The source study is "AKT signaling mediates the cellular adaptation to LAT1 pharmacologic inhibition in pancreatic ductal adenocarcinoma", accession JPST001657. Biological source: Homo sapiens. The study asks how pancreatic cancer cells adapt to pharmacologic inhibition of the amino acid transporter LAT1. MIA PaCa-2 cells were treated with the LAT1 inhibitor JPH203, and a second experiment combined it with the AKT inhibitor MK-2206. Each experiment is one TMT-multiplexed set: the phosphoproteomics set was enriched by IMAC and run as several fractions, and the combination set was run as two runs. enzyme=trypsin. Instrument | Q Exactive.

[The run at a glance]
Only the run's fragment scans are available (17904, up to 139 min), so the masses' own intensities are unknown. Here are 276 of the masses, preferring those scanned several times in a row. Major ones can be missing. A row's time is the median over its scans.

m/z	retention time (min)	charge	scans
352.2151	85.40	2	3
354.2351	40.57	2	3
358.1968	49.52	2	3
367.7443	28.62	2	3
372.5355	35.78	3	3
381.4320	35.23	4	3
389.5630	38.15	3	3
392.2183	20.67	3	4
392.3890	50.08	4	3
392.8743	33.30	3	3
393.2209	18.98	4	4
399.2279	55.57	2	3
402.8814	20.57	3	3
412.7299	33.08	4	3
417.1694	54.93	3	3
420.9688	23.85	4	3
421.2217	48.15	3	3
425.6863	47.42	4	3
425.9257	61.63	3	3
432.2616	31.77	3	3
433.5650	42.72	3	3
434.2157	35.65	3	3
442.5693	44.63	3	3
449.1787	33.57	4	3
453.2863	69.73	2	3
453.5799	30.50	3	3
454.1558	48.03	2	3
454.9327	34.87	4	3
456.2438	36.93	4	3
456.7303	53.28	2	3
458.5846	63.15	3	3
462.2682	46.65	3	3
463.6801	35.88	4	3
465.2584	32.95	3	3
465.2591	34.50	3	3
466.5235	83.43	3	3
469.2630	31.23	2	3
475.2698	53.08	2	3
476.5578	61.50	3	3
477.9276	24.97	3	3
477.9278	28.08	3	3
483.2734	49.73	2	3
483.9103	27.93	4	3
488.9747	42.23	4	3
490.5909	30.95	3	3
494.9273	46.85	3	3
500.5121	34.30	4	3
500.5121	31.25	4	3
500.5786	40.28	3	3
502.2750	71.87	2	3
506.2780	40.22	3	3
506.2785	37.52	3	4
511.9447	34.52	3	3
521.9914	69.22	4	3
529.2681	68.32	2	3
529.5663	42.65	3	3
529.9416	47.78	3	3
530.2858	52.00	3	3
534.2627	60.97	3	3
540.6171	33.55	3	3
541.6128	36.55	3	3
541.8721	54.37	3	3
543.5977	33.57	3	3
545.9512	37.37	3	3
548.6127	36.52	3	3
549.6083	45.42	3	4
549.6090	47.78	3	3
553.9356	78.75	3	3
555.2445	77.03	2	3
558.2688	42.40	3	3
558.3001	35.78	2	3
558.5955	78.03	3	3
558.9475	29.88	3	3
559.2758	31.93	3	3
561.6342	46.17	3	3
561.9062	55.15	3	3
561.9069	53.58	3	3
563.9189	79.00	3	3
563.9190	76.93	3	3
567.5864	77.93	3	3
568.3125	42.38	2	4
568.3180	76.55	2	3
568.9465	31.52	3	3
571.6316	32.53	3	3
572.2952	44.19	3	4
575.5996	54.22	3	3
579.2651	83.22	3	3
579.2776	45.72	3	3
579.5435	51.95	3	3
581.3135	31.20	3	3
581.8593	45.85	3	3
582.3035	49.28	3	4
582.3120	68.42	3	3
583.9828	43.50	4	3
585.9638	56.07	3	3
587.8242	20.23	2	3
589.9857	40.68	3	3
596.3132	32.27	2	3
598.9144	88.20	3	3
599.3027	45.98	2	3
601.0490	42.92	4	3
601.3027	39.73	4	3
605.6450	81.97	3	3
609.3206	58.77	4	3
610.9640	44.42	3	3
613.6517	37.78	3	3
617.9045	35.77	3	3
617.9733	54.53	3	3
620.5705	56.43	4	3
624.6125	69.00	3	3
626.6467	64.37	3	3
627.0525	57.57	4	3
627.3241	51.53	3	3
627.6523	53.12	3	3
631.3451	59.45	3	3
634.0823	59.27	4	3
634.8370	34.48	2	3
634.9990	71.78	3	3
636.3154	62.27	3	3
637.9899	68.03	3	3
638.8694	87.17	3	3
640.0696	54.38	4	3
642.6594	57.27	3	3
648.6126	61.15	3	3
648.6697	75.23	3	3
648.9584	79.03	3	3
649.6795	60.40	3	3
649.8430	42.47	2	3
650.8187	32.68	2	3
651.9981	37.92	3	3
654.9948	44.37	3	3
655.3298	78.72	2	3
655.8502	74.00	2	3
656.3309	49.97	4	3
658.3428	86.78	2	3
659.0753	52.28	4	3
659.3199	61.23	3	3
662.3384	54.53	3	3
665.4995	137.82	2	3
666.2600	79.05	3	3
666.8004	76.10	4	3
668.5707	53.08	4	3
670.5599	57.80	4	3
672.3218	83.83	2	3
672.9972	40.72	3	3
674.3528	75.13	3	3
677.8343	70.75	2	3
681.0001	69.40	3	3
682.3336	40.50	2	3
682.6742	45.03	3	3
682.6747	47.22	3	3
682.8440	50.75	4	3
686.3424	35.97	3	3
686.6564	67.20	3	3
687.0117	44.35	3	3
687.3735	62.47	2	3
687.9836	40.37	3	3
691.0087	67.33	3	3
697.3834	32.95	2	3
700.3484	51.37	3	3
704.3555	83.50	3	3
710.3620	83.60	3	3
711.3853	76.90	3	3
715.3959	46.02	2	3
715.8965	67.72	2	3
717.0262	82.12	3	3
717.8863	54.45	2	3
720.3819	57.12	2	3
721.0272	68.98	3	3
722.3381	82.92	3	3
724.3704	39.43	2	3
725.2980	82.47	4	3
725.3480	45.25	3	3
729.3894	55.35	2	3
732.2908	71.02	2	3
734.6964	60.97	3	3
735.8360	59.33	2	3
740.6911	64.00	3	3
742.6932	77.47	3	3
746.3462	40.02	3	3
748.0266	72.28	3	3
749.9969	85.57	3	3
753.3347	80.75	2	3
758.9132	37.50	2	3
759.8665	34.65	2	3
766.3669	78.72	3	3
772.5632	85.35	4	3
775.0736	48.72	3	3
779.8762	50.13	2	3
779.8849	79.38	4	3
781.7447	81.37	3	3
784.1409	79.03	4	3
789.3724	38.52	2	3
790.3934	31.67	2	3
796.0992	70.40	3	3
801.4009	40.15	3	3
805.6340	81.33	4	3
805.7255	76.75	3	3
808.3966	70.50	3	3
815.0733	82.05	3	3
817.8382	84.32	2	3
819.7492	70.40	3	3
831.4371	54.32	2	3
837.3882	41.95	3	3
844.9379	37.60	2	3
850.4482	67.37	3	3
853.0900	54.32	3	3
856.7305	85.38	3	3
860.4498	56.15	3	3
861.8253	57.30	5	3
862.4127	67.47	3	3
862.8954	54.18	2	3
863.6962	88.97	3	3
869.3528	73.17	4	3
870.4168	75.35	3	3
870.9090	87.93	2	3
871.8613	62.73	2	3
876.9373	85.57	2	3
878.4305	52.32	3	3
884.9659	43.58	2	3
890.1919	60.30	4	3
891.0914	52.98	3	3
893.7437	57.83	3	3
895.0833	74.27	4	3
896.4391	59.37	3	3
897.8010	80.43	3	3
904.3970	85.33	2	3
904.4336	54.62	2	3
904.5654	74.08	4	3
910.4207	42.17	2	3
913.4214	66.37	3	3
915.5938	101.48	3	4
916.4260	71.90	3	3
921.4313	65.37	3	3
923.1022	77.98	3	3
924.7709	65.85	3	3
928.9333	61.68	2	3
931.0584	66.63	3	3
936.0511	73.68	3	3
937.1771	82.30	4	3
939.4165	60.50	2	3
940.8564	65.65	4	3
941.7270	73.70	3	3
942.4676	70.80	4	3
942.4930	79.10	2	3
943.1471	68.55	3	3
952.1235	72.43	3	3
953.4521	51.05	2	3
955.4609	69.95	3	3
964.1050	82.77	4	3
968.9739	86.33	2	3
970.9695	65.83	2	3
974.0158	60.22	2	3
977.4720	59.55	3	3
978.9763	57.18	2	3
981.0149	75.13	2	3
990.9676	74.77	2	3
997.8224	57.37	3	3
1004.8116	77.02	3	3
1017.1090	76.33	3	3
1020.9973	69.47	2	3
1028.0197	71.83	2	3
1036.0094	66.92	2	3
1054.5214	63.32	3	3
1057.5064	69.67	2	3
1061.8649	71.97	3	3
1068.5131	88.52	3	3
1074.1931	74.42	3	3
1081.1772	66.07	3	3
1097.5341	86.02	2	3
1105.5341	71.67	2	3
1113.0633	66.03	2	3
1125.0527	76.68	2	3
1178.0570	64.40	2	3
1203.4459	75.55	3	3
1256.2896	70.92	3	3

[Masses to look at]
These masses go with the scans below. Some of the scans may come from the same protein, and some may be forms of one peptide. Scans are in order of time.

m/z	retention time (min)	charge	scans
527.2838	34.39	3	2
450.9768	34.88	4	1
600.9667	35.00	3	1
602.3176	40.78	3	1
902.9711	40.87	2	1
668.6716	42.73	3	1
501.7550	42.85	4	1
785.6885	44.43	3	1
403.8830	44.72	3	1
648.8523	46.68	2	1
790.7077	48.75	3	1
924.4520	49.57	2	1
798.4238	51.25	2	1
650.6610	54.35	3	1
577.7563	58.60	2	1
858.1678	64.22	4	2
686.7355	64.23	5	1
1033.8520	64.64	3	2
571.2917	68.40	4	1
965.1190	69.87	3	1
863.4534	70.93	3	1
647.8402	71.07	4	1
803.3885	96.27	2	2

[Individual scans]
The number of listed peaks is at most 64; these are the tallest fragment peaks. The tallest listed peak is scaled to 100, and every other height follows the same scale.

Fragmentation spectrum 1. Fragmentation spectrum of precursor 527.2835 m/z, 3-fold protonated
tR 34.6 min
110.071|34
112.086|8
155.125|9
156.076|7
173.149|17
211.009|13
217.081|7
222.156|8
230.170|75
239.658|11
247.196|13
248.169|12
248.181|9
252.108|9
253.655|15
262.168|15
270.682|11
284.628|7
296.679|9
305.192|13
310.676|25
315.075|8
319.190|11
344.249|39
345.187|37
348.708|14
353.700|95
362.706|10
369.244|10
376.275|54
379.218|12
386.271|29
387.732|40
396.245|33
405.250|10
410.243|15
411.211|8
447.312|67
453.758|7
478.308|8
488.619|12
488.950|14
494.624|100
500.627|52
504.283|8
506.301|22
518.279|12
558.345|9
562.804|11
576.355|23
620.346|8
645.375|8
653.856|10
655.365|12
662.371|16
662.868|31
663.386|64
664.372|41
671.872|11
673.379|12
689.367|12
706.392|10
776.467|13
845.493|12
Likeliest peptide: (tmt)-RHNS(ph)ISEAK(tmt)
Probability correct: 0.99
Identified fragments: 376.275 = y1 +K(tmt); 447.312 = y2 +A; 576.355 = y3 +E; 663.386 = y4 +S; 776.467 = y5 +I; 386.271 = b1 +(tmt)-R; 262.168 = b2^2 +H; 319.190 = b3^2 +N; 558.345 = y3-H2O; 645.375 = y4-H2O; 845.493 = y6-H3PO4; 506.301 = b2-NH3; 253.655 = b2-NH3^2; 620.346 = b3-NH3; 310.676 = b3-NH3^2; 706.392 = b4-H3PO4; 353.700 = b4-H3PO4^2; 410.243 = b5-H3PO4^2; 453.758 = b6-H3PO4^2; 518.279 = b7-H3PO4^2; 494.624 = precursor-H3PO4^3; 217.081 = internal-SE; 252.108 = internal-HN; 110.071 = immonium H; 112.086 = immonium R-NH3; 230.170 = whole tag

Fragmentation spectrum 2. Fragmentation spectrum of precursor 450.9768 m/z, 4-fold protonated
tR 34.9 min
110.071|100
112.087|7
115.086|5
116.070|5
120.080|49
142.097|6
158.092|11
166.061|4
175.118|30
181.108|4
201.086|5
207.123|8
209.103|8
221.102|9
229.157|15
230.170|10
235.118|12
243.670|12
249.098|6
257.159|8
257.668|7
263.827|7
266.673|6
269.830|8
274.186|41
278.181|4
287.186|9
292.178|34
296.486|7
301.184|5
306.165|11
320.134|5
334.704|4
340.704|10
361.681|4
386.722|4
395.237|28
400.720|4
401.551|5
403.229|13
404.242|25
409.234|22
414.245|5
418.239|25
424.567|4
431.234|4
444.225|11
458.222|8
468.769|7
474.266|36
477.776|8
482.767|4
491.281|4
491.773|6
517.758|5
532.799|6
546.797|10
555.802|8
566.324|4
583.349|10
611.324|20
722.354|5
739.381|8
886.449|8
Likeliest peptide: (tmt)-ARGS(ph)PHFQHAEVR
Probability correct: 0.99
Identified fragments: 175.118 = y1 +R; 274.186 = y2 +V; 403.229 = y3 +E; 474.266 = y4 +A; 611.324 = y5 +H; 306.165 = y5^2; 739.381 = y6 +Q; 886.449 = y7 +F; 229.157 = b2^2 +(tmt)-AR; 257.668 = b3^2 +G; 458.222 = b6^2 +S(ph)PH; 158.092 = y1-NH3; 257.159 = y2-NH3; 722.354 = y6-NH3; 361.681 = y6-NH3^2; 583.349 = b4-H3PO4; 292.178 = b4-H3PO4^2; 340.704 = b5-H3PO4^2; 409.234 = b6-H3PO4^2; 482.767 = b7-H3PO4^2; 546.797 = b8-H3PO4^2; 181.108 = internal-HA-CO; 201.086 = internal-AE; 207.123 = internal-PH-CO; 209.103 = internal-HA; 235.118 = internal-PH; 110.071 = immonium H; 112.087 = immonium R-NH3; 120.080 = immonium F; 230.170 = whole tag

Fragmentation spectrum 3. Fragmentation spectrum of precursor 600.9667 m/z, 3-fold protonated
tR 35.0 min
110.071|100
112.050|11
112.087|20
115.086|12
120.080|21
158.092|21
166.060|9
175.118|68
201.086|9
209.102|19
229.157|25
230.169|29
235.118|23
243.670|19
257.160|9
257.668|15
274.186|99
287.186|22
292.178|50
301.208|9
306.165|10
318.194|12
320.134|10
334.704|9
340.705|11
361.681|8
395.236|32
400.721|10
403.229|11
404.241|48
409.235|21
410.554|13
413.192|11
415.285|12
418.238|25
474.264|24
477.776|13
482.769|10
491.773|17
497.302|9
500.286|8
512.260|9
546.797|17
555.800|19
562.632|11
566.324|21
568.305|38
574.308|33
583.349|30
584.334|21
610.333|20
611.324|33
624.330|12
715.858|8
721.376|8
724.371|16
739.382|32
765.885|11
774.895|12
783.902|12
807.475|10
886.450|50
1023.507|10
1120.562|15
Same neutral mass as scan 2, in a different charge state and at about the same time. The peaks in common include scan 2's y1, y2, y3, y4, y5, y5^2, y6 and y7.
Likeliest peptide: (tmt)-ARGS(ph)PHFQHAEVR
Probability correct: 0.99
Identified fragments: 175.118 = y1 +R; 274.186 = y2 +V; 403.229 = y3 +E; 474.264 = y4 +A; 611.324 = y5 +H; 306.165 = y5^2; 739.382 = y6 +Q; 886.450 = y7 +F; 1023.507 = y8 +H; 512.260 = y8^2; 1120.562 = y9 +P; 301.208 = b1 +(tmt)-A; 229.157 = b2^2 +R; 257.668 = b3^2 +G; 158.092 = y1-NH3; 257.160 = y2-NH3; 721.376 = y6-H2O; 361.681 = y6-NH3^2; 497.302 = b3-NH3; 583.349 = b4-H3PO4; 292.178 = b4-H3PO4^2; 340.705 = b5-H3PO4^2; 409.235 = b6-H3PO4^2; 482.769 = b7-H3PO4^2; 546.797 = b8-H3PO4^2; 568.305 = precursor-H3PO4^3; 201.086 = internal-AE; 209.102 = internal-HA; 235.118 = internal-PH; 413.192 = internal-HFQ; 110.071 = immonium H; 112.087 = immonium R-NH3; 120.080 = immonium F; 230.169 = whole tag

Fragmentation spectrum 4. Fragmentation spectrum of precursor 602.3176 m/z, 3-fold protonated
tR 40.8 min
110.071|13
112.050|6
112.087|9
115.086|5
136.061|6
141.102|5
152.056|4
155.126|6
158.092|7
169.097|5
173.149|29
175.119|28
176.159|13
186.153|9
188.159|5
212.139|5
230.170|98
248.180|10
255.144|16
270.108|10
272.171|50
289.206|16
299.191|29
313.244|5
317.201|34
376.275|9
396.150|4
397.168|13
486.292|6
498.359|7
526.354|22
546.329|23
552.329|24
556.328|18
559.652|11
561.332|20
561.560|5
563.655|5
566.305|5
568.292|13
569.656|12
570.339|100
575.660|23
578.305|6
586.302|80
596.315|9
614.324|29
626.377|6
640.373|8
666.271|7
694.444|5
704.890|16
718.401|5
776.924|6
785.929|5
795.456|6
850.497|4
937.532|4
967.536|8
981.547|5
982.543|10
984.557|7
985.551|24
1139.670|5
Likeliest peptide: (tmt)-S(ph)PGDPAK(tmt)PASSPR
Probability correct: 0.98
Identified fragments: 175.119 = y1 +R; 272.171 = y2 +P; 614.324 = y6; 486.292 = y7^2 +K(tmt); 1139.670 = y9 +PA; 570.339 = y9^2; 704.890 = y12^2 +PGD; 397.168 = b1 +(tmt)-S(ph); 666.271 = b4 +PGD; 596.315 = b7^2 +PAK(tmt); 158.092 = y1-NH3; 255.144 = y2-NH3; 561.332 = y9-H2O^2; 568.292 = b4-H3PO4; 718.401 = b11-H3PO4^2; 569.656 = precursor-H3PO4^3; 270.108 = internal-PGD; 526.354 = internal-PAK(tmt); 694.444 = internal-PAK(tmt)PA; 795.456 = internal-PGDPAK(tmt); 112.087 = immonium R-NH3; 230.170 = whole tag

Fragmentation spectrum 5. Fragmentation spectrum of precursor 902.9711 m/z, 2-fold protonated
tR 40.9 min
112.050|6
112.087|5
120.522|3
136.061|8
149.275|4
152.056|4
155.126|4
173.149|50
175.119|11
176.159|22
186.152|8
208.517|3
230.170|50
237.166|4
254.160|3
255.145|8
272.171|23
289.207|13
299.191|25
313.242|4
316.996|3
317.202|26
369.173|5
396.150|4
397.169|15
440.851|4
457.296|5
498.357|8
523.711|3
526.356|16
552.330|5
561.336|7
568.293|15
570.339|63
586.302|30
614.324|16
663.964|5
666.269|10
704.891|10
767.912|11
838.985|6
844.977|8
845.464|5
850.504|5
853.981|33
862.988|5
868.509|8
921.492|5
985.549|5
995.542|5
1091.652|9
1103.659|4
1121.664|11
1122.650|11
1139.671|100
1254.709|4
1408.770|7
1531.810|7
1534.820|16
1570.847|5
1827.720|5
The same neutral mass as scan 4, at another charge and at about the same time. Recurring here: scan 4's b1, b4, y1, y2, y6, y9, y9^2 and y12^2.
Likeliest peptide: (tmt)-S(ph)PGDPAK(tmt)PASSPR
Probability correct: 0.99
Identified fragments: 175.119 = y1 +R; 272.171 = y2 +P; 614.324 = y6; 1139.671 = y9 +PAK(tmt); 570.339 = y9^2; 1254.709 = y10 +D; 1408.770 = y12 +PG; 704.891 = y12^2; 397.169 = b1 +(tmt)-S(ph); 666.269 = b4 +PGD; 254.160 = y2-H2O; 255.145 = y2-NH3; 1121.664 = y9-H2O; 1122.650 = y9-NH3; 561.336 = y9-H2O^2; 568.293 = b4-H3PO4; 369.173 = a1; 853.981 = precursor-H3PO4^2; 526.356 = internal-PAK(tmt); 112.087 = immonium R-NH3; 230.170 = whole tag

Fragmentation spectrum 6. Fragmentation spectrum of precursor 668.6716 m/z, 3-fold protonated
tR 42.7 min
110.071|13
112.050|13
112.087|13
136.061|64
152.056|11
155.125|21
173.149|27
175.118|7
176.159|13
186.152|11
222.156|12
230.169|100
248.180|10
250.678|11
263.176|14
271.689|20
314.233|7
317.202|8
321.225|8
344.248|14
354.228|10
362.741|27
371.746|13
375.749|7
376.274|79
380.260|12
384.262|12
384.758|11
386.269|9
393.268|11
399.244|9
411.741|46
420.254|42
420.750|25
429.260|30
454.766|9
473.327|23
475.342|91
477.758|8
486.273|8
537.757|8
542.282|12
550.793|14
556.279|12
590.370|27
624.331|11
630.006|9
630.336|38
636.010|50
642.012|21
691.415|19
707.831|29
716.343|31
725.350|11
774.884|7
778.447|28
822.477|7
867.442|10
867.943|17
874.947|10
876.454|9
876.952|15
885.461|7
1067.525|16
Likeliest peptide: (tmt)-RRLS(ph)DC(cam)ESTDVK(tmt)
Probability correct: 0.90
Not ruled out: (tmt)-RRLSDC(cam)ES(ph)TDVK(tmt) 0.05
Identified fragments under the best match: 376.274 = y1 +K(tmt); 475.342 = y2 +V; 590.370 = y3 +D; 691.415 = y4 +T; 778.447 = y5 +S; 1067.525 = y7 +C(cam)E; 386.269 = b1 +(tmt)-R; 271.689 = b2^2 +R; 263.176 = b2-NH3^2; 362.741 = b4-H3PO4^2; 420.254 = b5-H3PO4^2; 716.343 = b10-H3PO4^2; 636.010 = precursor-H3PO4^3; 112.087 = immonium R-NH3; 230.169 = whole tag

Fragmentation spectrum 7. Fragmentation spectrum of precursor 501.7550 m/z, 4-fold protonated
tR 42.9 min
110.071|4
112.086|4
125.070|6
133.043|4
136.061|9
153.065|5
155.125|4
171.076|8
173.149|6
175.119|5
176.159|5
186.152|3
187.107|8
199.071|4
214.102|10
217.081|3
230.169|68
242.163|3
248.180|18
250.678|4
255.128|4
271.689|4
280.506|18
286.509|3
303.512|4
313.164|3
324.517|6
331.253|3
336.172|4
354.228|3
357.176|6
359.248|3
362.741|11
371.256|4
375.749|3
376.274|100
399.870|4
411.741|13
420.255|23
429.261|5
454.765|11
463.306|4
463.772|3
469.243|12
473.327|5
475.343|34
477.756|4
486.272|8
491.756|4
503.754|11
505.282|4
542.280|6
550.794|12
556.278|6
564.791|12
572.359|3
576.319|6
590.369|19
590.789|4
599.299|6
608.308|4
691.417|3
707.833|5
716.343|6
The same neutral mass as scan 6, in a different charge state and at about the same time. The peaks in common include scan 6's b2^2, y1, y2, y3 and y4.
Likeliest peptide: (tmt)-RRLS(ph)DC(cam)ESTDVK(tmt)
Probability correct: 0.99
Identified fragments: 376.274 = y1 +K(tmt); 475.343 = y2 +V; 590.369 = y3 +D; 691.417 = y4 +T; 271.689 = b2^2 +(tmt)-RR; 469.243 = b5^2 +LS(ph)D; 313.164 = b5^3; 359.248 = y1-NH3; 572.359 = y3-H2O; 362.741 = b4-H3PO4^2; 420.255 = b5-H3PO4^2; 564.791 = b7-H3PO4^2; 608.308 = b8-H3PO4^2; 716.343 = b10-H3PO4^2; 199.071 = internal-ES-H2O; 217.081 = internal-ES; 112.086 = immonium R-NH3; 133.043 = immonium C(cam); 230.169 = whole tag

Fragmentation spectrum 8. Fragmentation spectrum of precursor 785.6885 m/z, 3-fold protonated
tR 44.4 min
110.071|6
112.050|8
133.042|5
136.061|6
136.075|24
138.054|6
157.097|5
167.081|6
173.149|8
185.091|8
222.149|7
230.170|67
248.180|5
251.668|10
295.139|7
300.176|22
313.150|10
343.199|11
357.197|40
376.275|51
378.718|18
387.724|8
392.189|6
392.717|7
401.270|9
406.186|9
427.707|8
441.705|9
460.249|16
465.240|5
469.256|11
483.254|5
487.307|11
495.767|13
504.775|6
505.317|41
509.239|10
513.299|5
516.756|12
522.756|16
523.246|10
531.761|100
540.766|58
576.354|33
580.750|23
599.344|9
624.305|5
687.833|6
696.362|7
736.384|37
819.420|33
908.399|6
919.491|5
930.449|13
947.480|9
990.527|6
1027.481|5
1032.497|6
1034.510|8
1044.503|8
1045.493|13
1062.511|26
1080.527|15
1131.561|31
Likeliest peptide: (tmt)-GRSS(ph)NAYDPSQM(ox)C(cam)AEK(tmt)
Probability correct: 0.90
Not ruled out: (tmt)-GRS(ph)SNAYDPSQM(ox)C(cam)AEK(tmt) 0.10
Identified fragments under the best match: 376.275 = y1 +K(tmt); 505.317 = y2 +E; 576.354 = y3 +A; 736.384 = y4 +C(cam); 222.149 = b2^2 +(tmt)-GR; 406.186 = b5^2 +SS(ph)N; 441.705 = b6^2 +A; 580.750 = b8^2 +YD; 487.307 = y2-H2O; 819.420 = y5-CH4SO; 1034.510 = y7-CH4SO; 1131.561 = y8-CH4SO; 513.299 = b3-NH3; 599.344 = b4-H3PO4; 300.176 = b4-H3PO4^2; 357.197 = b5-H3PO4^2; 392.717 = b6-H3PO4^2; 947.480 = b7-H3PO4; 1062.511 = b8-H3PO4; 531.761 = b8-H3PO4^2; 687.833 = b11-H3PO4^2; 157.097 = internal-PS-CO; 167.081 = internal-PS-H2O; 185.091 = internal-PS; 295.139 = internal-PSQ-H2O; 313.150 = internal-PSQ; 133.042 = immonium C(cam); 136.075 = immonium Y; 230.170 = whole tag

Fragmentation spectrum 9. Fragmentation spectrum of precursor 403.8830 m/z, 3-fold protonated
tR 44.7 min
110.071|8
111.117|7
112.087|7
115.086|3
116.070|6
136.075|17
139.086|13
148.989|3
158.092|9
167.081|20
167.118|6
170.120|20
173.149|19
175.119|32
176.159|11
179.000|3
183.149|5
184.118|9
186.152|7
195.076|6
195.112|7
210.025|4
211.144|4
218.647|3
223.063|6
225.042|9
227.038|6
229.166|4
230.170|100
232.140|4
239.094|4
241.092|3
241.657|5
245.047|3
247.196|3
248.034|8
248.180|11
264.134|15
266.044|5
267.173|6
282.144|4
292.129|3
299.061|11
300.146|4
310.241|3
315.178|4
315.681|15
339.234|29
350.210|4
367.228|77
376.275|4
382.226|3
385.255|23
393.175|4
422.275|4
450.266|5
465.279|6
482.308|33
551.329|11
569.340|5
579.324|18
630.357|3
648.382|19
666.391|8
Likeliest peptide: (tmt)-HPPS(ph)PPLR
Probability correct: 0.99
Identified fragments: 175.119 = y1 +R; 385.255 = y3 +PL; 482.308 = y4 +P; 241.657 = y4^2; 367.228 = b1 +(tmt)-H; 184.118 = b1^2; 158.092 = y1-NH3; 465.279 = y4-NH3; 551.329 = y5-H3PO4; 648.382 = y6-H3PO4; 630.357 = b4-H3PO4; 315.681 = b4-H3PO4^2; 339.234 = a1; 110.071 = immonium H; 112.087 = immonium R-NH3; 230.170 = whole tag

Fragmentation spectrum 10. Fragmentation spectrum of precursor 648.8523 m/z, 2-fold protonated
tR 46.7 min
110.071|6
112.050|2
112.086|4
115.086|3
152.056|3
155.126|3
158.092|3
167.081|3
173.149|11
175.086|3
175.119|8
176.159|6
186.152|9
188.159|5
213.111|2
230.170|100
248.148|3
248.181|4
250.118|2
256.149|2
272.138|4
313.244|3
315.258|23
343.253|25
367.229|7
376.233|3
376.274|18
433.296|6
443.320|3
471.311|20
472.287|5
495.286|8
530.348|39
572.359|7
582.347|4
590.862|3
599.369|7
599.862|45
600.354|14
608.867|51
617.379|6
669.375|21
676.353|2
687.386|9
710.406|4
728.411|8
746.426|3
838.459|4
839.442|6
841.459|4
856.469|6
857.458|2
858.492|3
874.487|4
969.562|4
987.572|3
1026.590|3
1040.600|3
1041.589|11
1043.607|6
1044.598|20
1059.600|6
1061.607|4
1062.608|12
Likeliest peptide: (tmt)-IQES(ph)PGK(tmt)
Probability correct: 0.99
Identified fragments: 376.274 = y1 +K(tmt); 433.296 = y2 +G; 530.348 = y3 +P; 343.253 = b1 +(tmt)-I; 471.311 = b2 +Q; 600.354 = b3 +E; 599.369 = y4-H3PO4; 728.411 = y5-H3PO4; 856.469 = y6-H3PO4; 582.347 = b3-H2O; 669.375 = b4-H3PO4; 315.258 = a1; 443.320 = a2; 572.359 = a3; 599.862 = precursor-H3PO4^2; 230.170 = whole tag

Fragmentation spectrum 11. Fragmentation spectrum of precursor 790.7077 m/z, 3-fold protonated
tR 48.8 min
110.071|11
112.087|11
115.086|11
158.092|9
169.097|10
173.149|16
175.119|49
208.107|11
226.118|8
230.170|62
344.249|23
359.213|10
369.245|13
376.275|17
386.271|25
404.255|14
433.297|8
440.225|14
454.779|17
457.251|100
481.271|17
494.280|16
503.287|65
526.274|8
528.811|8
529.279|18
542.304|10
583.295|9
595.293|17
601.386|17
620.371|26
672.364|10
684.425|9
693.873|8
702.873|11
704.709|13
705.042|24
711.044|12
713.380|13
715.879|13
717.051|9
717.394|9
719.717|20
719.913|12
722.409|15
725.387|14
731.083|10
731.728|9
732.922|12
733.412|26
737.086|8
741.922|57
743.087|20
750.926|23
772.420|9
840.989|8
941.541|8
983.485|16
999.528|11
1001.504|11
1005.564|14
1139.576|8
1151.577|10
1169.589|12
Likeliest peptide: (tmt)-RPPGPTTS(ph)PASTSLSS(ph)PGQR
Probability correct: 0.70
Not ruled out: something unlisted 0.30
Identified fragments: 175.119 = y1 +R; 457.251 = y4 +PGQ; 386.271 = b1 +(tmt)-R; 158.092 = y1-NH3; 440.225 = y4-NH3; 526.274 = y5-H3PO4; 1001.504 = y10-H3PO4; 1169.589 = y12-H3PO4; 620.371 = b4-NH3; 359.213 = b5-NH3^2; 1005.564 = b8-H3PO4; 503.287 = b8-H3PO4^2; 112.087 = immonium R-NH3; 230.170 = whole tag

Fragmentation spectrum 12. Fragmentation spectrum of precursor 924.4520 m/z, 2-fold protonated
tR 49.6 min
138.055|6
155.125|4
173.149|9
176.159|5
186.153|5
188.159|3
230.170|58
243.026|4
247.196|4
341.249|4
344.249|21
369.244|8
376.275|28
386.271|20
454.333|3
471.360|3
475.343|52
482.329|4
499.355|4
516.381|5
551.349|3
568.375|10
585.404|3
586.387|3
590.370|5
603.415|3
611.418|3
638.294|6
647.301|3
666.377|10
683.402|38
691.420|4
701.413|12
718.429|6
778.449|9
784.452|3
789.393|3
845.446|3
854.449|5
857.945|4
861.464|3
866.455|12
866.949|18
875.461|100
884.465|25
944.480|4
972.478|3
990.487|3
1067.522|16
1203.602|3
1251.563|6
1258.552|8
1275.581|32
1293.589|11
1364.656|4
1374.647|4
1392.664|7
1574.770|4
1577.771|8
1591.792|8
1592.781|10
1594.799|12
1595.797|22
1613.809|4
Relative to scan 7, this peptide measures about 156.10 Da lighter. Shared peaks include scan 7's y1, y2, y3 and y4.
Likeliest peptide: (tmt)-RLS(ph)DC(cam)ESTDVK(tmt)
Probability correct: 0.85
Not ruled out: (tmt)-RLSDC(cam)ES(ph)TDVK(tmt) 0.15
Identified fragments under the best match: 376.275 = y1 +K(tmt); 475.343 = y2 +V; 590.370 = y3 +D; 691.420 = y4 +T; 778.449 = y5 +S; 1067.522 = y7 +C(cam)E; 386.271 = b1 +(tmt)-R; 499.355 = b2 +L; 1251.563 = y9-H3PO4; 1364.656 = y10-H3PO4; 482.329 = b2-NH3; 568.375 = b3-H3PO4; 683.402 = b4-H3PO4; 972.478 = b6-H3PO4; 1275.581 = b9-H3PO4; 638.294 = b9-H3PO4^2; 1374.647 = b10-H3PO4; 471.360 = a2; 875.461 = precursor-H3PO4^2; 230.170 = whole tag

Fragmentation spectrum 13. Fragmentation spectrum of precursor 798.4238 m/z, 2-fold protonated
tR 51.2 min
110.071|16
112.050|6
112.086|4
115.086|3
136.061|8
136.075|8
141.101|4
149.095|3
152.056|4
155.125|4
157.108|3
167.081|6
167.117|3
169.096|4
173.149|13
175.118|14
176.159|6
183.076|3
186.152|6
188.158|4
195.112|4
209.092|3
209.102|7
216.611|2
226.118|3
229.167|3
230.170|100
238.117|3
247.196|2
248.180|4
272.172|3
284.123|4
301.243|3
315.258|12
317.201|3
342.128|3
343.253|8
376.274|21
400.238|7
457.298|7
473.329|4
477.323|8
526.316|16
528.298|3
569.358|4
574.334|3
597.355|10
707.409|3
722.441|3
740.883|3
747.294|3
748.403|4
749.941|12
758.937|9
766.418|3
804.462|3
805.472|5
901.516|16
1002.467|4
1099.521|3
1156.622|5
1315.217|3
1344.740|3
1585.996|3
Likeliest peptide: (tmt)-INS(ph)APPTETK(tmt)
Probability correct: 0.99
Identified fragments: 376.274 = y1 +K(tmt); 477.323 = y2 +T; 707.409 = y4 +TE; 804.462 = y5 +P; 901.516 = y6 +P; 343.253 = b1 +(tmt)-I; 457.298 = b2 +N; 526.316 = b3-H3PO4; 597.355 = b4-H3PO4; 315.258 = a1; 230.170 = whole tag

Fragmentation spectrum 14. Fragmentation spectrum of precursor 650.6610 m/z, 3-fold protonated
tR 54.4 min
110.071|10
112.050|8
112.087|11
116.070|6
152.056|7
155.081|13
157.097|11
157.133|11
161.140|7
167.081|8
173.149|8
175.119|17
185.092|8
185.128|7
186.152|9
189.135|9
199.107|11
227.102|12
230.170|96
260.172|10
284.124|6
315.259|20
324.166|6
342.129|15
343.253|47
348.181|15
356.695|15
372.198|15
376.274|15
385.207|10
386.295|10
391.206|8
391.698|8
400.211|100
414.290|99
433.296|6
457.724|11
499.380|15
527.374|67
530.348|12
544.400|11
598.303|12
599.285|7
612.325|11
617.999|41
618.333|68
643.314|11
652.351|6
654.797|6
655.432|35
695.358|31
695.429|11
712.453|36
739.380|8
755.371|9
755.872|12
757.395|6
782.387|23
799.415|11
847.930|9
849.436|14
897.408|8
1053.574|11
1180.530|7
Likeliest peptide: (tmt)-LAIQGPEDSPSRQS(ph)R
Probability correct: 0.70
Not ruled out: (tmt)-LAIQGPEDSPS(ph)RQSR 0.25
Identified fragments under the best match: 175.119 = y1 +R; 343.253 = b1 +(tmt)-L; 414.290 = b2 +A; 527.374 = b3 +I; 655.432 = b4 +Q; 712.453 = b5 +G; 1053.574 = b8 +PED; 372.198 = y3-H3PO4; 356.695 = y6-H3PO4^2; 799.415 = y7-H3PO4; 400.211 = y7-H3PO4^2; 457.724 = y8-H3PO4^2; 599.285 = y11-H3PO4^2; 755.371 = y14-H3PO4^2; 695.429 = b5-NH3; 315.259 = a1; 386.295 = a2; 499.380 = a3; 617.999 = precursor-H3PO4^3; 155.081 = internal-GP; 157.097 = internal-SP-CO; 157.133 = internal-AI-CO; 167.081 = internal-SP-H2O; 185.092 = internal-SP; 185.128 = internal-AI; 199.107 = internal-PE-CO; 227.102 = internal-PE; 284.124 = internal-GPE; 342.129 = internal-PED; 112.087 = immonium R-NH3; 230.170 = whole tag; 618.333 = precursor-H3PO4^3 M+1; 755.872 = y14-H3PO4^2 M+1

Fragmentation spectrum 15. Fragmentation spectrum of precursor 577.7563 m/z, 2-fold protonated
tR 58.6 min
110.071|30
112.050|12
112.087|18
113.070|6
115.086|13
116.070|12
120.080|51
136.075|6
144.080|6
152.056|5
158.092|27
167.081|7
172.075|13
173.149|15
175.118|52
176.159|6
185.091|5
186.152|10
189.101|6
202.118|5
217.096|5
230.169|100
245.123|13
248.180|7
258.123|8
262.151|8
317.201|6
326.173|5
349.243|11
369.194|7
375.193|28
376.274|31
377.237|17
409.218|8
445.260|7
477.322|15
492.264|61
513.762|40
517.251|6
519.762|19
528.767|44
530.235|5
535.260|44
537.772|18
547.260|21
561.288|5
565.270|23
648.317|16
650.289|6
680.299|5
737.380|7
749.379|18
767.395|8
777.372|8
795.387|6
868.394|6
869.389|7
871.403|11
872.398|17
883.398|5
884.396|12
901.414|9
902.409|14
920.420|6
Likeliest peptide: (tmt)-FDS(ph)SFSR
Probability correct: 0.50
Not ruled out: (tmt)-FDSS(ph)FSR 0.45
Identified fragments under the best match: 175.118 = y1 +R; 262.151 = y2 +S; 409.218 = y3 +F; 377.237 = b1 +(tmt)-F; 492.264 = b2 +D; 158.092 = y1-NH3; 245.123 = y2-NH3; 565.270 = y5-H3PO4; 680.299 = y6-H3PO4; 561.288 = b3-H3PO4; 648.317 = b4-H3PO4; 795.387 = b5-H3PO4; 349.243 = a1; 528.767 = precursor-H3PO4^2; 112.087 = immonium R-NH3; 120.080 = immonium F; 230.169 = whole tag

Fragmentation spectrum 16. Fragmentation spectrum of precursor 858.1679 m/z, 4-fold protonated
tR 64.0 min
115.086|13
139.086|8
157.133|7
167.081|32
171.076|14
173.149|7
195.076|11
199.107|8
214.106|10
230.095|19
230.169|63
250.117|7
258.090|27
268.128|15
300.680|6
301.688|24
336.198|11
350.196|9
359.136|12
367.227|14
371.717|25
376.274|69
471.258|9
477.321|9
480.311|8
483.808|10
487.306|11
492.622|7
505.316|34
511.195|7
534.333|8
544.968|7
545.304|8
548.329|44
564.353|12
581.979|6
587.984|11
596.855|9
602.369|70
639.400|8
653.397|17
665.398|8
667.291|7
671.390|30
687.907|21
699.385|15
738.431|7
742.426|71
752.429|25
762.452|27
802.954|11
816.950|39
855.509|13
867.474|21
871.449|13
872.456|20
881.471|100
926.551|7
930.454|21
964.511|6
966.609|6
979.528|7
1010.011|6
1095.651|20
Likeliest peptide: (tmt)-HIK(tmt)EEPLS(ph)EEEPC(cam)TSTAIAS(ph)PEK(tmt)
Probability correct: 0.99
Identified fragments: 376.274 = y1 +K(tmt); 505.316 = y2 +E; 602.369 = y3 +P; 301.688 = y3^2; 367.227 = b1 +(tmt)-H; 480.311 = b2 +I; 966.609 = b4 +K(tmt)E; 483.808 = b4^2; 1095.651 = b5 +E; 548.329 = b5^2; 596.855 = b6^2 +P; 653.397 = b7^2 +L; 930.454 = b11^2; 487.306 = y2-H2O; 671.390 = y4-H3PO4; 336.198 = y4-H3PO4^2; 742.426 = y5-H3PO4; 371.717 = y5-H3PO4^2; 855.509 = y6-H3PO4; 926.551 = y7-H3PO4; 687.907 = b8-H3PO4^2; 752.429 = b9-H3PO4^2; 816.950 = b10-H3PO4^2; 881.471 = b11-H3PO4^2; 1010.011 = b13-H3PO4^2; 230.095 = internal-PC(cam)-CO; 258.090 = internal-PC(cam); 359.136 = internal-PC(cam)T; 230.169 = whole tag

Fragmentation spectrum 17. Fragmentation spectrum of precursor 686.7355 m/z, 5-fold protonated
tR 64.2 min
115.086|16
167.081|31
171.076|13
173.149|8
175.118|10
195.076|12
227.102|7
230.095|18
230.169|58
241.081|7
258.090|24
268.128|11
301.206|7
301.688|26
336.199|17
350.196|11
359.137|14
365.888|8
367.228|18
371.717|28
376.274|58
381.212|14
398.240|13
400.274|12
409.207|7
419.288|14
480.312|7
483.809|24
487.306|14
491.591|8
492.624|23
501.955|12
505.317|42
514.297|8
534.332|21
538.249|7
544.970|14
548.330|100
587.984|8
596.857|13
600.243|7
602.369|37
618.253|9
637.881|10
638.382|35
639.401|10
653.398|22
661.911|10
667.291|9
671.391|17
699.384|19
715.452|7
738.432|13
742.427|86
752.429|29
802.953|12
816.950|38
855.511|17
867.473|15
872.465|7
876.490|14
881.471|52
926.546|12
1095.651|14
The same neutral mass as scan 16, at another charge and at about the same time. Shared peaks include that scan's b5, b5^2, b6^2, b7^2, y1, y2, y3 and y3^2.
Likeliest peptide: (tmt)-HIK(tmt)EEPLS(ph)EEEPC(cam)TSTAIAS(ph)PEK(tmt)
Probability correct: 0.99
Identified fragments: 376.274 = y1 +K(tmt); 505.317 = y2 +E; 602.369 = y3 +P; 301.688 = y3^2; 367.228 = b1 +(tmt)-H; 480.312 = b2 +I; 419.288 = b3^2 +K(tmt); 483.809 = b4^2 +E; 1095.651 = b5 +E; 548.330 = b5^2; 365.888 = b5^3; 596.857 = b6^2 +P; 398.240 = b6^3; 653.398 = b7^2 +L; 487.306 = y2-H2O; 671.391 = y4-H3PO4; 336.199 = y4-H3PO4^2; 742.427 = y5-H3PO4; 371.717 = y5-H3PO4^2; 855.511 = y6-H3PO4; 926.546 = y7-H3PO4; 514.297 = y8-H3PO4^2; 752.429 = b9-H3PO4^2; 816.950 = b10-H3PO4^2; 881.471 = b11-H3PO4^2; 227.102 = internal-EP; 230.095 = internal-PC(cam)-CO; 258.090 = internal-PC(cam); 359.137 = internal-PC(cam)T; 618.253 = internal-PC(cam)TSTA; 230.169 = whole tag

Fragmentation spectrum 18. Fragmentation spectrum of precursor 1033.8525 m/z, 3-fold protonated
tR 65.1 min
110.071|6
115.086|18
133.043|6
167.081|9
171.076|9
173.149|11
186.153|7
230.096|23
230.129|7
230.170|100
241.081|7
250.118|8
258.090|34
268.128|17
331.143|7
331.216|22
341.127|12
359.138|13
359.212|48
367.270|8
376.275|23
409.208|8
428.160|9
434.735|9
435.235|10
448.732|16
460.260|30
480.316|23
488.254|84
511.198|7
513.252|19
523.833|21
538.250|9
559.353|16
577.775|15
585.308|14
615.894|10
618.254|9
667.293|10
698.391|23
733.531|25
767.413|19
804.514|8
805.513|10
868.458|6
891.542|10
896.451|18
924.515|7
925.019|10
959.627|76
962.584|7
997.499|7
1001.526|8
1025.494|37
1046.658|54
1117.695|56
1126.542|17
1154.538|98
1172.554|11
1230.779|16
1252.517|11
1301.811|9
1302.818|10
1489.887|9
Likeliest peptide: (tmt)-EEPLS(ph)EEEPC(cam)TSTAIASPEK(tmt)K(tmt)
Probability correct: 0.99
Identified fragments: 376.275 = y1 +K(tmt); 733.531 = y2 +K(tmt); 367.270 = y2^2; 959.627 = y4 +PE; 480.316 = y4^2; 1046.658 = y5 +S; 523.833 = y5^2; 1117.695 = y6 +A; 559.353 = y6^2; 1230.779 = y7 +I; 615.894 = y7^2; 1301.811 = y8 +A; 1489.887 = y10 +ST; 924.515 = y13^2 +PC(cam)T; 359.212 = b1 +(tmt)-E; 488.254 = b2 +E; 585.308 = b3 +P; 698.391 = b4 +L; 1252.517 = b8; 767.413 = b5-H3PO4; 896.451 = b6-H3PO4; 1025.494 = b7-H3PO4; 1154.538 = b8-H3PO4; 331.216 = a1; 460.260 = a2; 230.096 = internal-PC(cam)-CO; 258.090 = internal-PC(cam); 341.127 = internal-PC(cam)T-H2O; 359.138 = internal-PC(cam)T; 618.254 = internal-PC(cam)TSTA; 133.043 = immonium C(cam); 230.170 = whole tag; 925.019 = y13^2 M+1; 1302.818 = y8 M+1

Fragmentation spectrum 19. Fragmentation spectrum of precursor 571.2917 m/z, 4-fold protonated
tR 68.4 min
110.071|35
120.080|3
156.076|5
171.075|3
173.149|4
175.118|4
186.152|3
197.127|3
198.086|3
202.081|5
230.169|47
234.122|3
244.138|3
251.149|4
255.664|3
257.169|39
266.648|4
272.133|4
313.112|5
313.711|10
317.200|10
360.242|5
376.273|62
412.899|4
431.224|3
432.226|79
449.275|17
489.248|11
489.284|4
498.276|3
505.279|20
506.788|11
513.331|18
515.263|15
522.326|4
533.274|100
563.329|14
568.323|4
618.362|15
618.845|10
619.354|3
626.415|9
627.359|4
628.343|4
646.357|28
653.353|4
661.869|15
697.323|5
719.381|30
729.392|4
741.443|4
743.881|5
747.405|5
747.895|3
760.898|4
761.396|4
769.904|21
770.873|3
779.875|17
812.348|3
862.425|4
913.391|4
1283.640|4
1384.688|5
Likeliest peptide: (tmt)-SDTLTDS(ph)QIDRDLHK(tmt)
Probability correct: 0.99
Identified fragments: 376.273 = y1 +K(tmt); 513.331 = y2 +H; 257.169 = y2^2; 626.415 = y3 +L; 313.711 = y3^2; 741.443 = y4 +D; 449.275 = y5^2 +R; 506.788 = y6^2 +D; 563.329 = y7^2 +I; 627.359 = y8^2 +Q; 317.200 = b1 +(tmt)-S; 432.226 = b2 +D; 533.274 = b3 +T; 646.357 = b4 +L; 747.405 = b5 +T; 862.425 = b6 +D; 498.276 = y6-NH3^2; 618.845 = y8-NH3^2; 661.869 = y9-H3PO4^2; 719.381 = y10-H3PO4^2; 769.904 = y11-H3PO4^2; 515.263 = b3-H2O; 628.343 = b4-H2O; 729.392 = b5-H2O; 779.875 = b12-H3PO4^2; 505.279 = a3; 618.362 = a4; 244.138 = internal-DR-CO; 251.149 = internal-LH; 272.133 = internal-DR; 110.071 = immonium H; 230.169 = whole tag

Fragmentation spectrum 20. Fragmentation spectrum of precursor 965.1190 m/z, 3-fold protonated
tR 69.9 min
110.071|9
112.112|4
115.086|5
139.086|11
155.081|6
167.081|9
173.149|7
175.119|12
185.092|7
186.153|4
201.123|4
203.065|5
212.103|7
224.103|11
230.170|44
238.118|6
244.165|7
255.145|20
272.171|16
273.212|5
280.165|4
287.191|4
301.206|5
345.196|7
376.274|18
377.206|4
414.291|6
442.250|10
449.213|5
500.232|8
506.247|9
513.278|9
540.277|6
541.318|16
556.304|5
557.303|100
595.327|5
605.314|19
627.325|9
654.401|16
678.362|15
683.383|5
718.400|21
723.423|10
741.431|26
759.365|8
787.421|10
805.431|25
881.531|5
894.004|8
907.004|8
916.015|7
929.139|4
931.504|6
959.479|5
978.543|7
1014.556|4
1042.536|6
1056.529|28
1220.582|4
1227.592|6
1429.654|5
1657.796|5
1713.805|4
Likeliest peptide: (tmt)-M(ox)EVLSPAS(ph)PGGLSDGNPSLSDPSTPR
Probability correct: 0.95
Identified fragments: 175.119 = y1 +R; 272.171 = y2 +P; 557.303 = y5 +PST; 759.365 = y7 +SD; 959.479 = y9 +SL; 1056.529 = y10 +P; 1227.592 = y12 +GN; 1429.654 = y14 +SD; 377.206 = b1 +(tmt)-M(ox); 506.247 = b2 +E; 605.314 = b3 +V; 718.400 = b4 +L; 805.431 = b5 +S; 255.145 = y2-NH3; 540.277 = y5-NH3; 442.250 = b2-CH4SO; 541.318 = b3-CH4SO; 654.401 = b4-CH4SO; 741.431 = b5-CH4SO; 787.421 = b5-H2O; 1042.536 = b8-H3PO4; 155.081 = internal-PG; 167.081 = internal-SP-H2O; 185.092 = internal-SP; 201.123 = internal-LS; 203.065 = internal-SD; 212.103 = internal-NP; 500.232 = internal-PSLSD; 230.170 = whole tag

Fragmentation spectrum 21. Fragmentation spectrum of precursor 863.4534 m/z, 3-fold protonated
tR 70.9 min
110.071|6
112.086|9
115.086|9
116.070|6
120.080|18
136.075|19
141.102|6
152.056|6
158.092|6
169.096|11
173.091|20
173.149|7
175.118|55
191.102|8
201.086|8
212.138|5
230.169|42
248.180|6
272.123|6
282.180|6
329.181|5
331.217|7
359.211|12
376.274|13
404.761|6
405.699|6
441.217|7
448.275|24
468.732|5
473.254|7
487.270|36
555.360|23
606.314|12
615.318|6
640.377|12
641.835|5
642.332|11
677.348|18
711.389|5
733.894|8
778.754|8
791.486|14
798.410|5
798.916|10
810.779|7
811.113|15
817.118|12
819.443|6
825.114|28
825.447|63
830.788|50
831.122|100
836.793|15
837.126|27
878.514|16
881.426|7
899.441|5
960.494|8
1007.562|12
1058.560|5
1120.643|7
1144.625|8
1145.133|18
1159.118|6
Likeliest peptide: (tmt)-ENS(ph)REALAEAALESPRPALVR
Probability correct: 0.99
Identified fragments: 175.118 = y1 +R; 555.360 = y5; 404.761 = y7^2 +PR; 448.275 = y8^2 +S; 640.377 = y12^2; 359.211 = b1 +(tmt)-E; 473.254 = b2 +N; 158.092 = y1-NH3; 791.486 = y7-NH3; 878.514 = y8-NH3; 1007.562 = y9-NH3; 1120.643 = y10-NH3; 606.314 = b9-H3PO4^2; 641.835 = b10-H3PO4^2; 677.348 = b11-H3PO4^2; 733.894 = b12-H3PO4^2; 798.410 = b13-H3PO4^2; 331.217 = a1; 830.788 = precursor-H3PO4^3; 272.123 = internal-AEA; 282.180 = internal-PAL; 112.086 = immonium R-NH3; 230.169 = whole tag; 798.916 = b13-H3PO4^2 M+1; 831.122 = precursor-H3PO4^3 M+1

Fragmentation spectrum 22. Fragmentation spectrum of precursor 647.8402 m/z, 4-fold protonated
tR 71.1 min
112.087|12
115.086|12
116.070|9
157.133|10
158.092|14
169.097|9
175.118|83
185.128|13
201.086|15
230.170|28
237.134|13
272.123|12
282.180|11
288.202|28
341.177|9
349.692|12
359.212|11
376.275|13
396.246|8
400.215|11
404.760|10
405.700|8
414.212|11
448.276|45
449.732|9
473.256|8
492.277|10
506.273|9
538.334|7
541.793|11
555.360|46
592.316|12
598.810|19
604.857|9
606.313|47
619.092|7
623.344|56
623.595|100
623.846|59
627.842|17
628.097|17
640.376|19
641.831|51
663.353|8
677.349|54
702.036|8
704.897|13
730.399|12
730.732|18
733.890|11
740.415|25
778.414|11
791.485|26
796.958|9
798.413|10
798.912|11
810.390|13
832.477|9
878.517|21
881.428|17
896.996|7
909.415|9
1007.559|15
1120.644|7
Same neutral mass as scan 21, in a different charge state and at about the same time. Shared peaks include scan 21's b1, b2, y1, y5, y7^2, y8^2 and y12^2.
Likeliest peptide: (tmt)-ENS(ph)REALAEAALESPRPALVR
Probability correct: 0.99
Identified fragments: 175.118 = y1 +R; 555.360 = y5; 404.760 = y7^2 +PR; 448.276 = y8^2 +S; 604.857 = y11^2 +ALE; 640.376 = y12^2 +A; 704.897 = y13^2 +E; 740.415 = y14^2 +A; 796.958 = y15^2 +L; 832.477 = y16^2 +A; 896.996 = y17^2 +E; 359.212 = b1 +(tmt)-E; 473.256 = b2 +N; 158.092 = y1-NH3; 538.334 = y5-NH3; 791.485 = y7-NH3; 396.246 = y7-NH3^2; 878.517 = y8-NH3; 1007.559 = y9-NH3; 1120.644 = y10-NH3; 349.692 = b4-H3PO4^2; 414.212 = b5-H3PO4^2; 449.732 = b6-H3PO4^2; 506.273 = b7-H3PO4^2; 541.793 = b8-H3PO4^2; 606.313 = b9-H3PO4^2; 641.831 = b10-H3PO4^2; 677.349 = b11-H3PO4^2; 733.890 = b12-H3PO4^2; 798.413 = b13-H3PO4^2; 623.344 = precursor-H3PO4^4; 157.133 = internal-AL-CO; 169.097 = internal-PA; 185.128 = internal-AL; 201.086 = internal-EA; 272.123 = internal-AEA; 282.180 = internal-PAL; 112.087 = immonium R-NH3; 230.170 = whole tag; 623.595 = precursor-H3PO4^4 M+1; 623.846 = precursor-H3PO4^4 M+2; 798.912 = b13-H3PO4^2 M+1

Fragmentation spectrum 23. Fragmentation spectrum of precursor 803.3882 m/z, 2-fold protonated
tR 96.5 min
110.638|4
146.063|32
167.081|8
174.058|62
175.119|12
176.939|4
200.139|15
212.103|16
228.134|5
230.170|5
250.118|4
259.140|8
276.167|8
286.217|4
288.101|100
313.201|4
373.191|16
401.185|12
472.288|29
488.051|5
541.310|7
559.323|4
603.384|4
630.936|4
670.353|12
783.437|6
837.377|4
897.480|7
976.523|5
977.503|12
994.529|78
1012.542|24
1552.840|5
Likeliest peptide: (ac)-MNLLPNIES(ph)PVTR
Probability correct: 0.99
Identified fragments: 175.119 = y1 +R; 276.167 = y2 +T; 472.288 = y4 +PV; 174.058 = b1 +(ac)-M; 288.101 = b2 +N; 401.185 = b3 +L; 259.140 = y2-NH3; 541.310 = y5-H3PO4; 670.353 = y6-H3PO4; 783.437 = y7-H3PO4; 897.480 = y8-H3PO4; 994.529 = y9-H3PO4; 146.063 = a1; 373.191 = a3; 200.139 = internal-NL-CO; 212.103 = internal-PN; 228.134 = internal-NL

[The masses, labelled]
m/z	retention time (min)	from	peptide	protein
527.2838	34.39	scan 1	(tmt)-RHNS(ph)ISEAK(tmt)	PLCB3
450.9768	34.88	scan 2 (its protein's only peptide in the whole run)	(tmt)-ARGS(ph)PHFQHAEVR	AMOTL2 (rests on one peptide)
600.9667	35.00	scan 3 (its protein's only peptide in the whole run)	(tmt)-ARGS(ph)PHFQHAEVR	AMOTL2 (rests on one peptide)
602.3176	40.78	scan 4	(tmt)-S(ph)PGDPAK(tmt)PASSPR	HJURP
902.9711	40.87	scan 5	(tmt)-S(ph)PGDPAK(tmt)PASSPR	HJURP
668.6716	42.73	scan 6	(tmt)-RRLS(ph)DC(cam)ESTDVK(tmt) (site uncertain)	SETX
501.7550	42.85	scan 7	(tmt)-RRLS(ph)DC(cam)ESTDVK(tmt)	SETX
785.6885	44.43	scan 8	(tmt)-GRSS(ph)NAYDPSQM(ox)C(cam)AEK(tmt) (site uncertain)	BAZ1A
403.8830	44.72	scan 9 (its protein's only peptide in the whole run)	(tmt)-HPPS(ph)PPLR	PEAR1 (rests on one peptide)
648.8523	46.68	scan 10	(tmt)-IQES(ph)PGK(tmt)	MCM2
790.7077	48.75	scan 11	(tmt)-RPPGPTTS(ph)PASTSLSS(ph)PGQR (uncertain)	PLCB3, if the peptide is right
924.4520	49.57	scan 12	(tmt)-RLS(ph)DC(cam)ESTDVK(tmt) (site uncertain)	SETX
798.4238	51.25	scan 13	(tmt)-INS(ph)APPTETK(tmt)	BAZ1A
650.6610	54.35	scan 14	(tmt)-LAIQGPEDSPSRQS(ph)R (site uncertain)	MLF2
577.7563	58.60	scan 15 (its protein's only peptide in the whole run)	(tmt)-FDS(ph)SFSR (site uncertain)	ZNF22 (rests on one peptide)
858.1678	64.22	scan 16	(tmt)-HIK(tmt)EEPLS(ph)EEEPC(cam)TSTAIAS(ph)PEK(tmt)	NOP58
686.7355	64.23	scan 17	(tmt)-HIK(tmt)EEPLS(ph)EEEPC(cam)TSTAIAS(ph)PEK(tmt)	NOP58
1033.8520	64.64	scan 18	(tmt)-EEPLS(ph)EEEPC(cam)TSTAIASPEK(tmt)K(tmt)	NOP58
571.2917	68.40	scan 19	(tmt)-SDTLTDS(ph)QIDRDLHK(tmt)	SETX
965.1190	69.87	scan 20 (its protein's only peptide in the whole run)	(tmt)-M(ox)EVLSPAS(ph)PGGLSDGNPSLSDPSTPR	MSANTD2 (rests on one peptide)
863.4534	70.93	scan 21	(tmt)-ENS(ph)REALAEAALESPRPALVR	NHERF1
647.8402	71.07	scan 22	(tmt)-ENS(ph)REALAEAALESPRPALVR	NHERF1
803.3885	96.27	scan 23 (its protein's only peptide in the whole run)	(ac)-MNLLPNIES(ph)PVTR	PSMC3 (rests on one peptide)

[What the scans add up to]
- Scans 6, 7, 12 and 19: 3 peptides of Probable helicase senataxin (SETX, Q7Z333). These scans cover residues 950-964 and 1363-1374 of its 2677 residues.
- Scans 8 and 13: 2 peptides of Bromodomain adjacent to zinc finger domain protein 1A (BAZ1A, Q9NRL2). These scans cover residues 958-973 and 1318-1327 of its 1556 residues.
- Scans 16, 17 and 18: 2 peptides of Nucleolar protein 58 (NOP58, Q9Y2X3). These scans cover residues 495-518 of its 529 residues.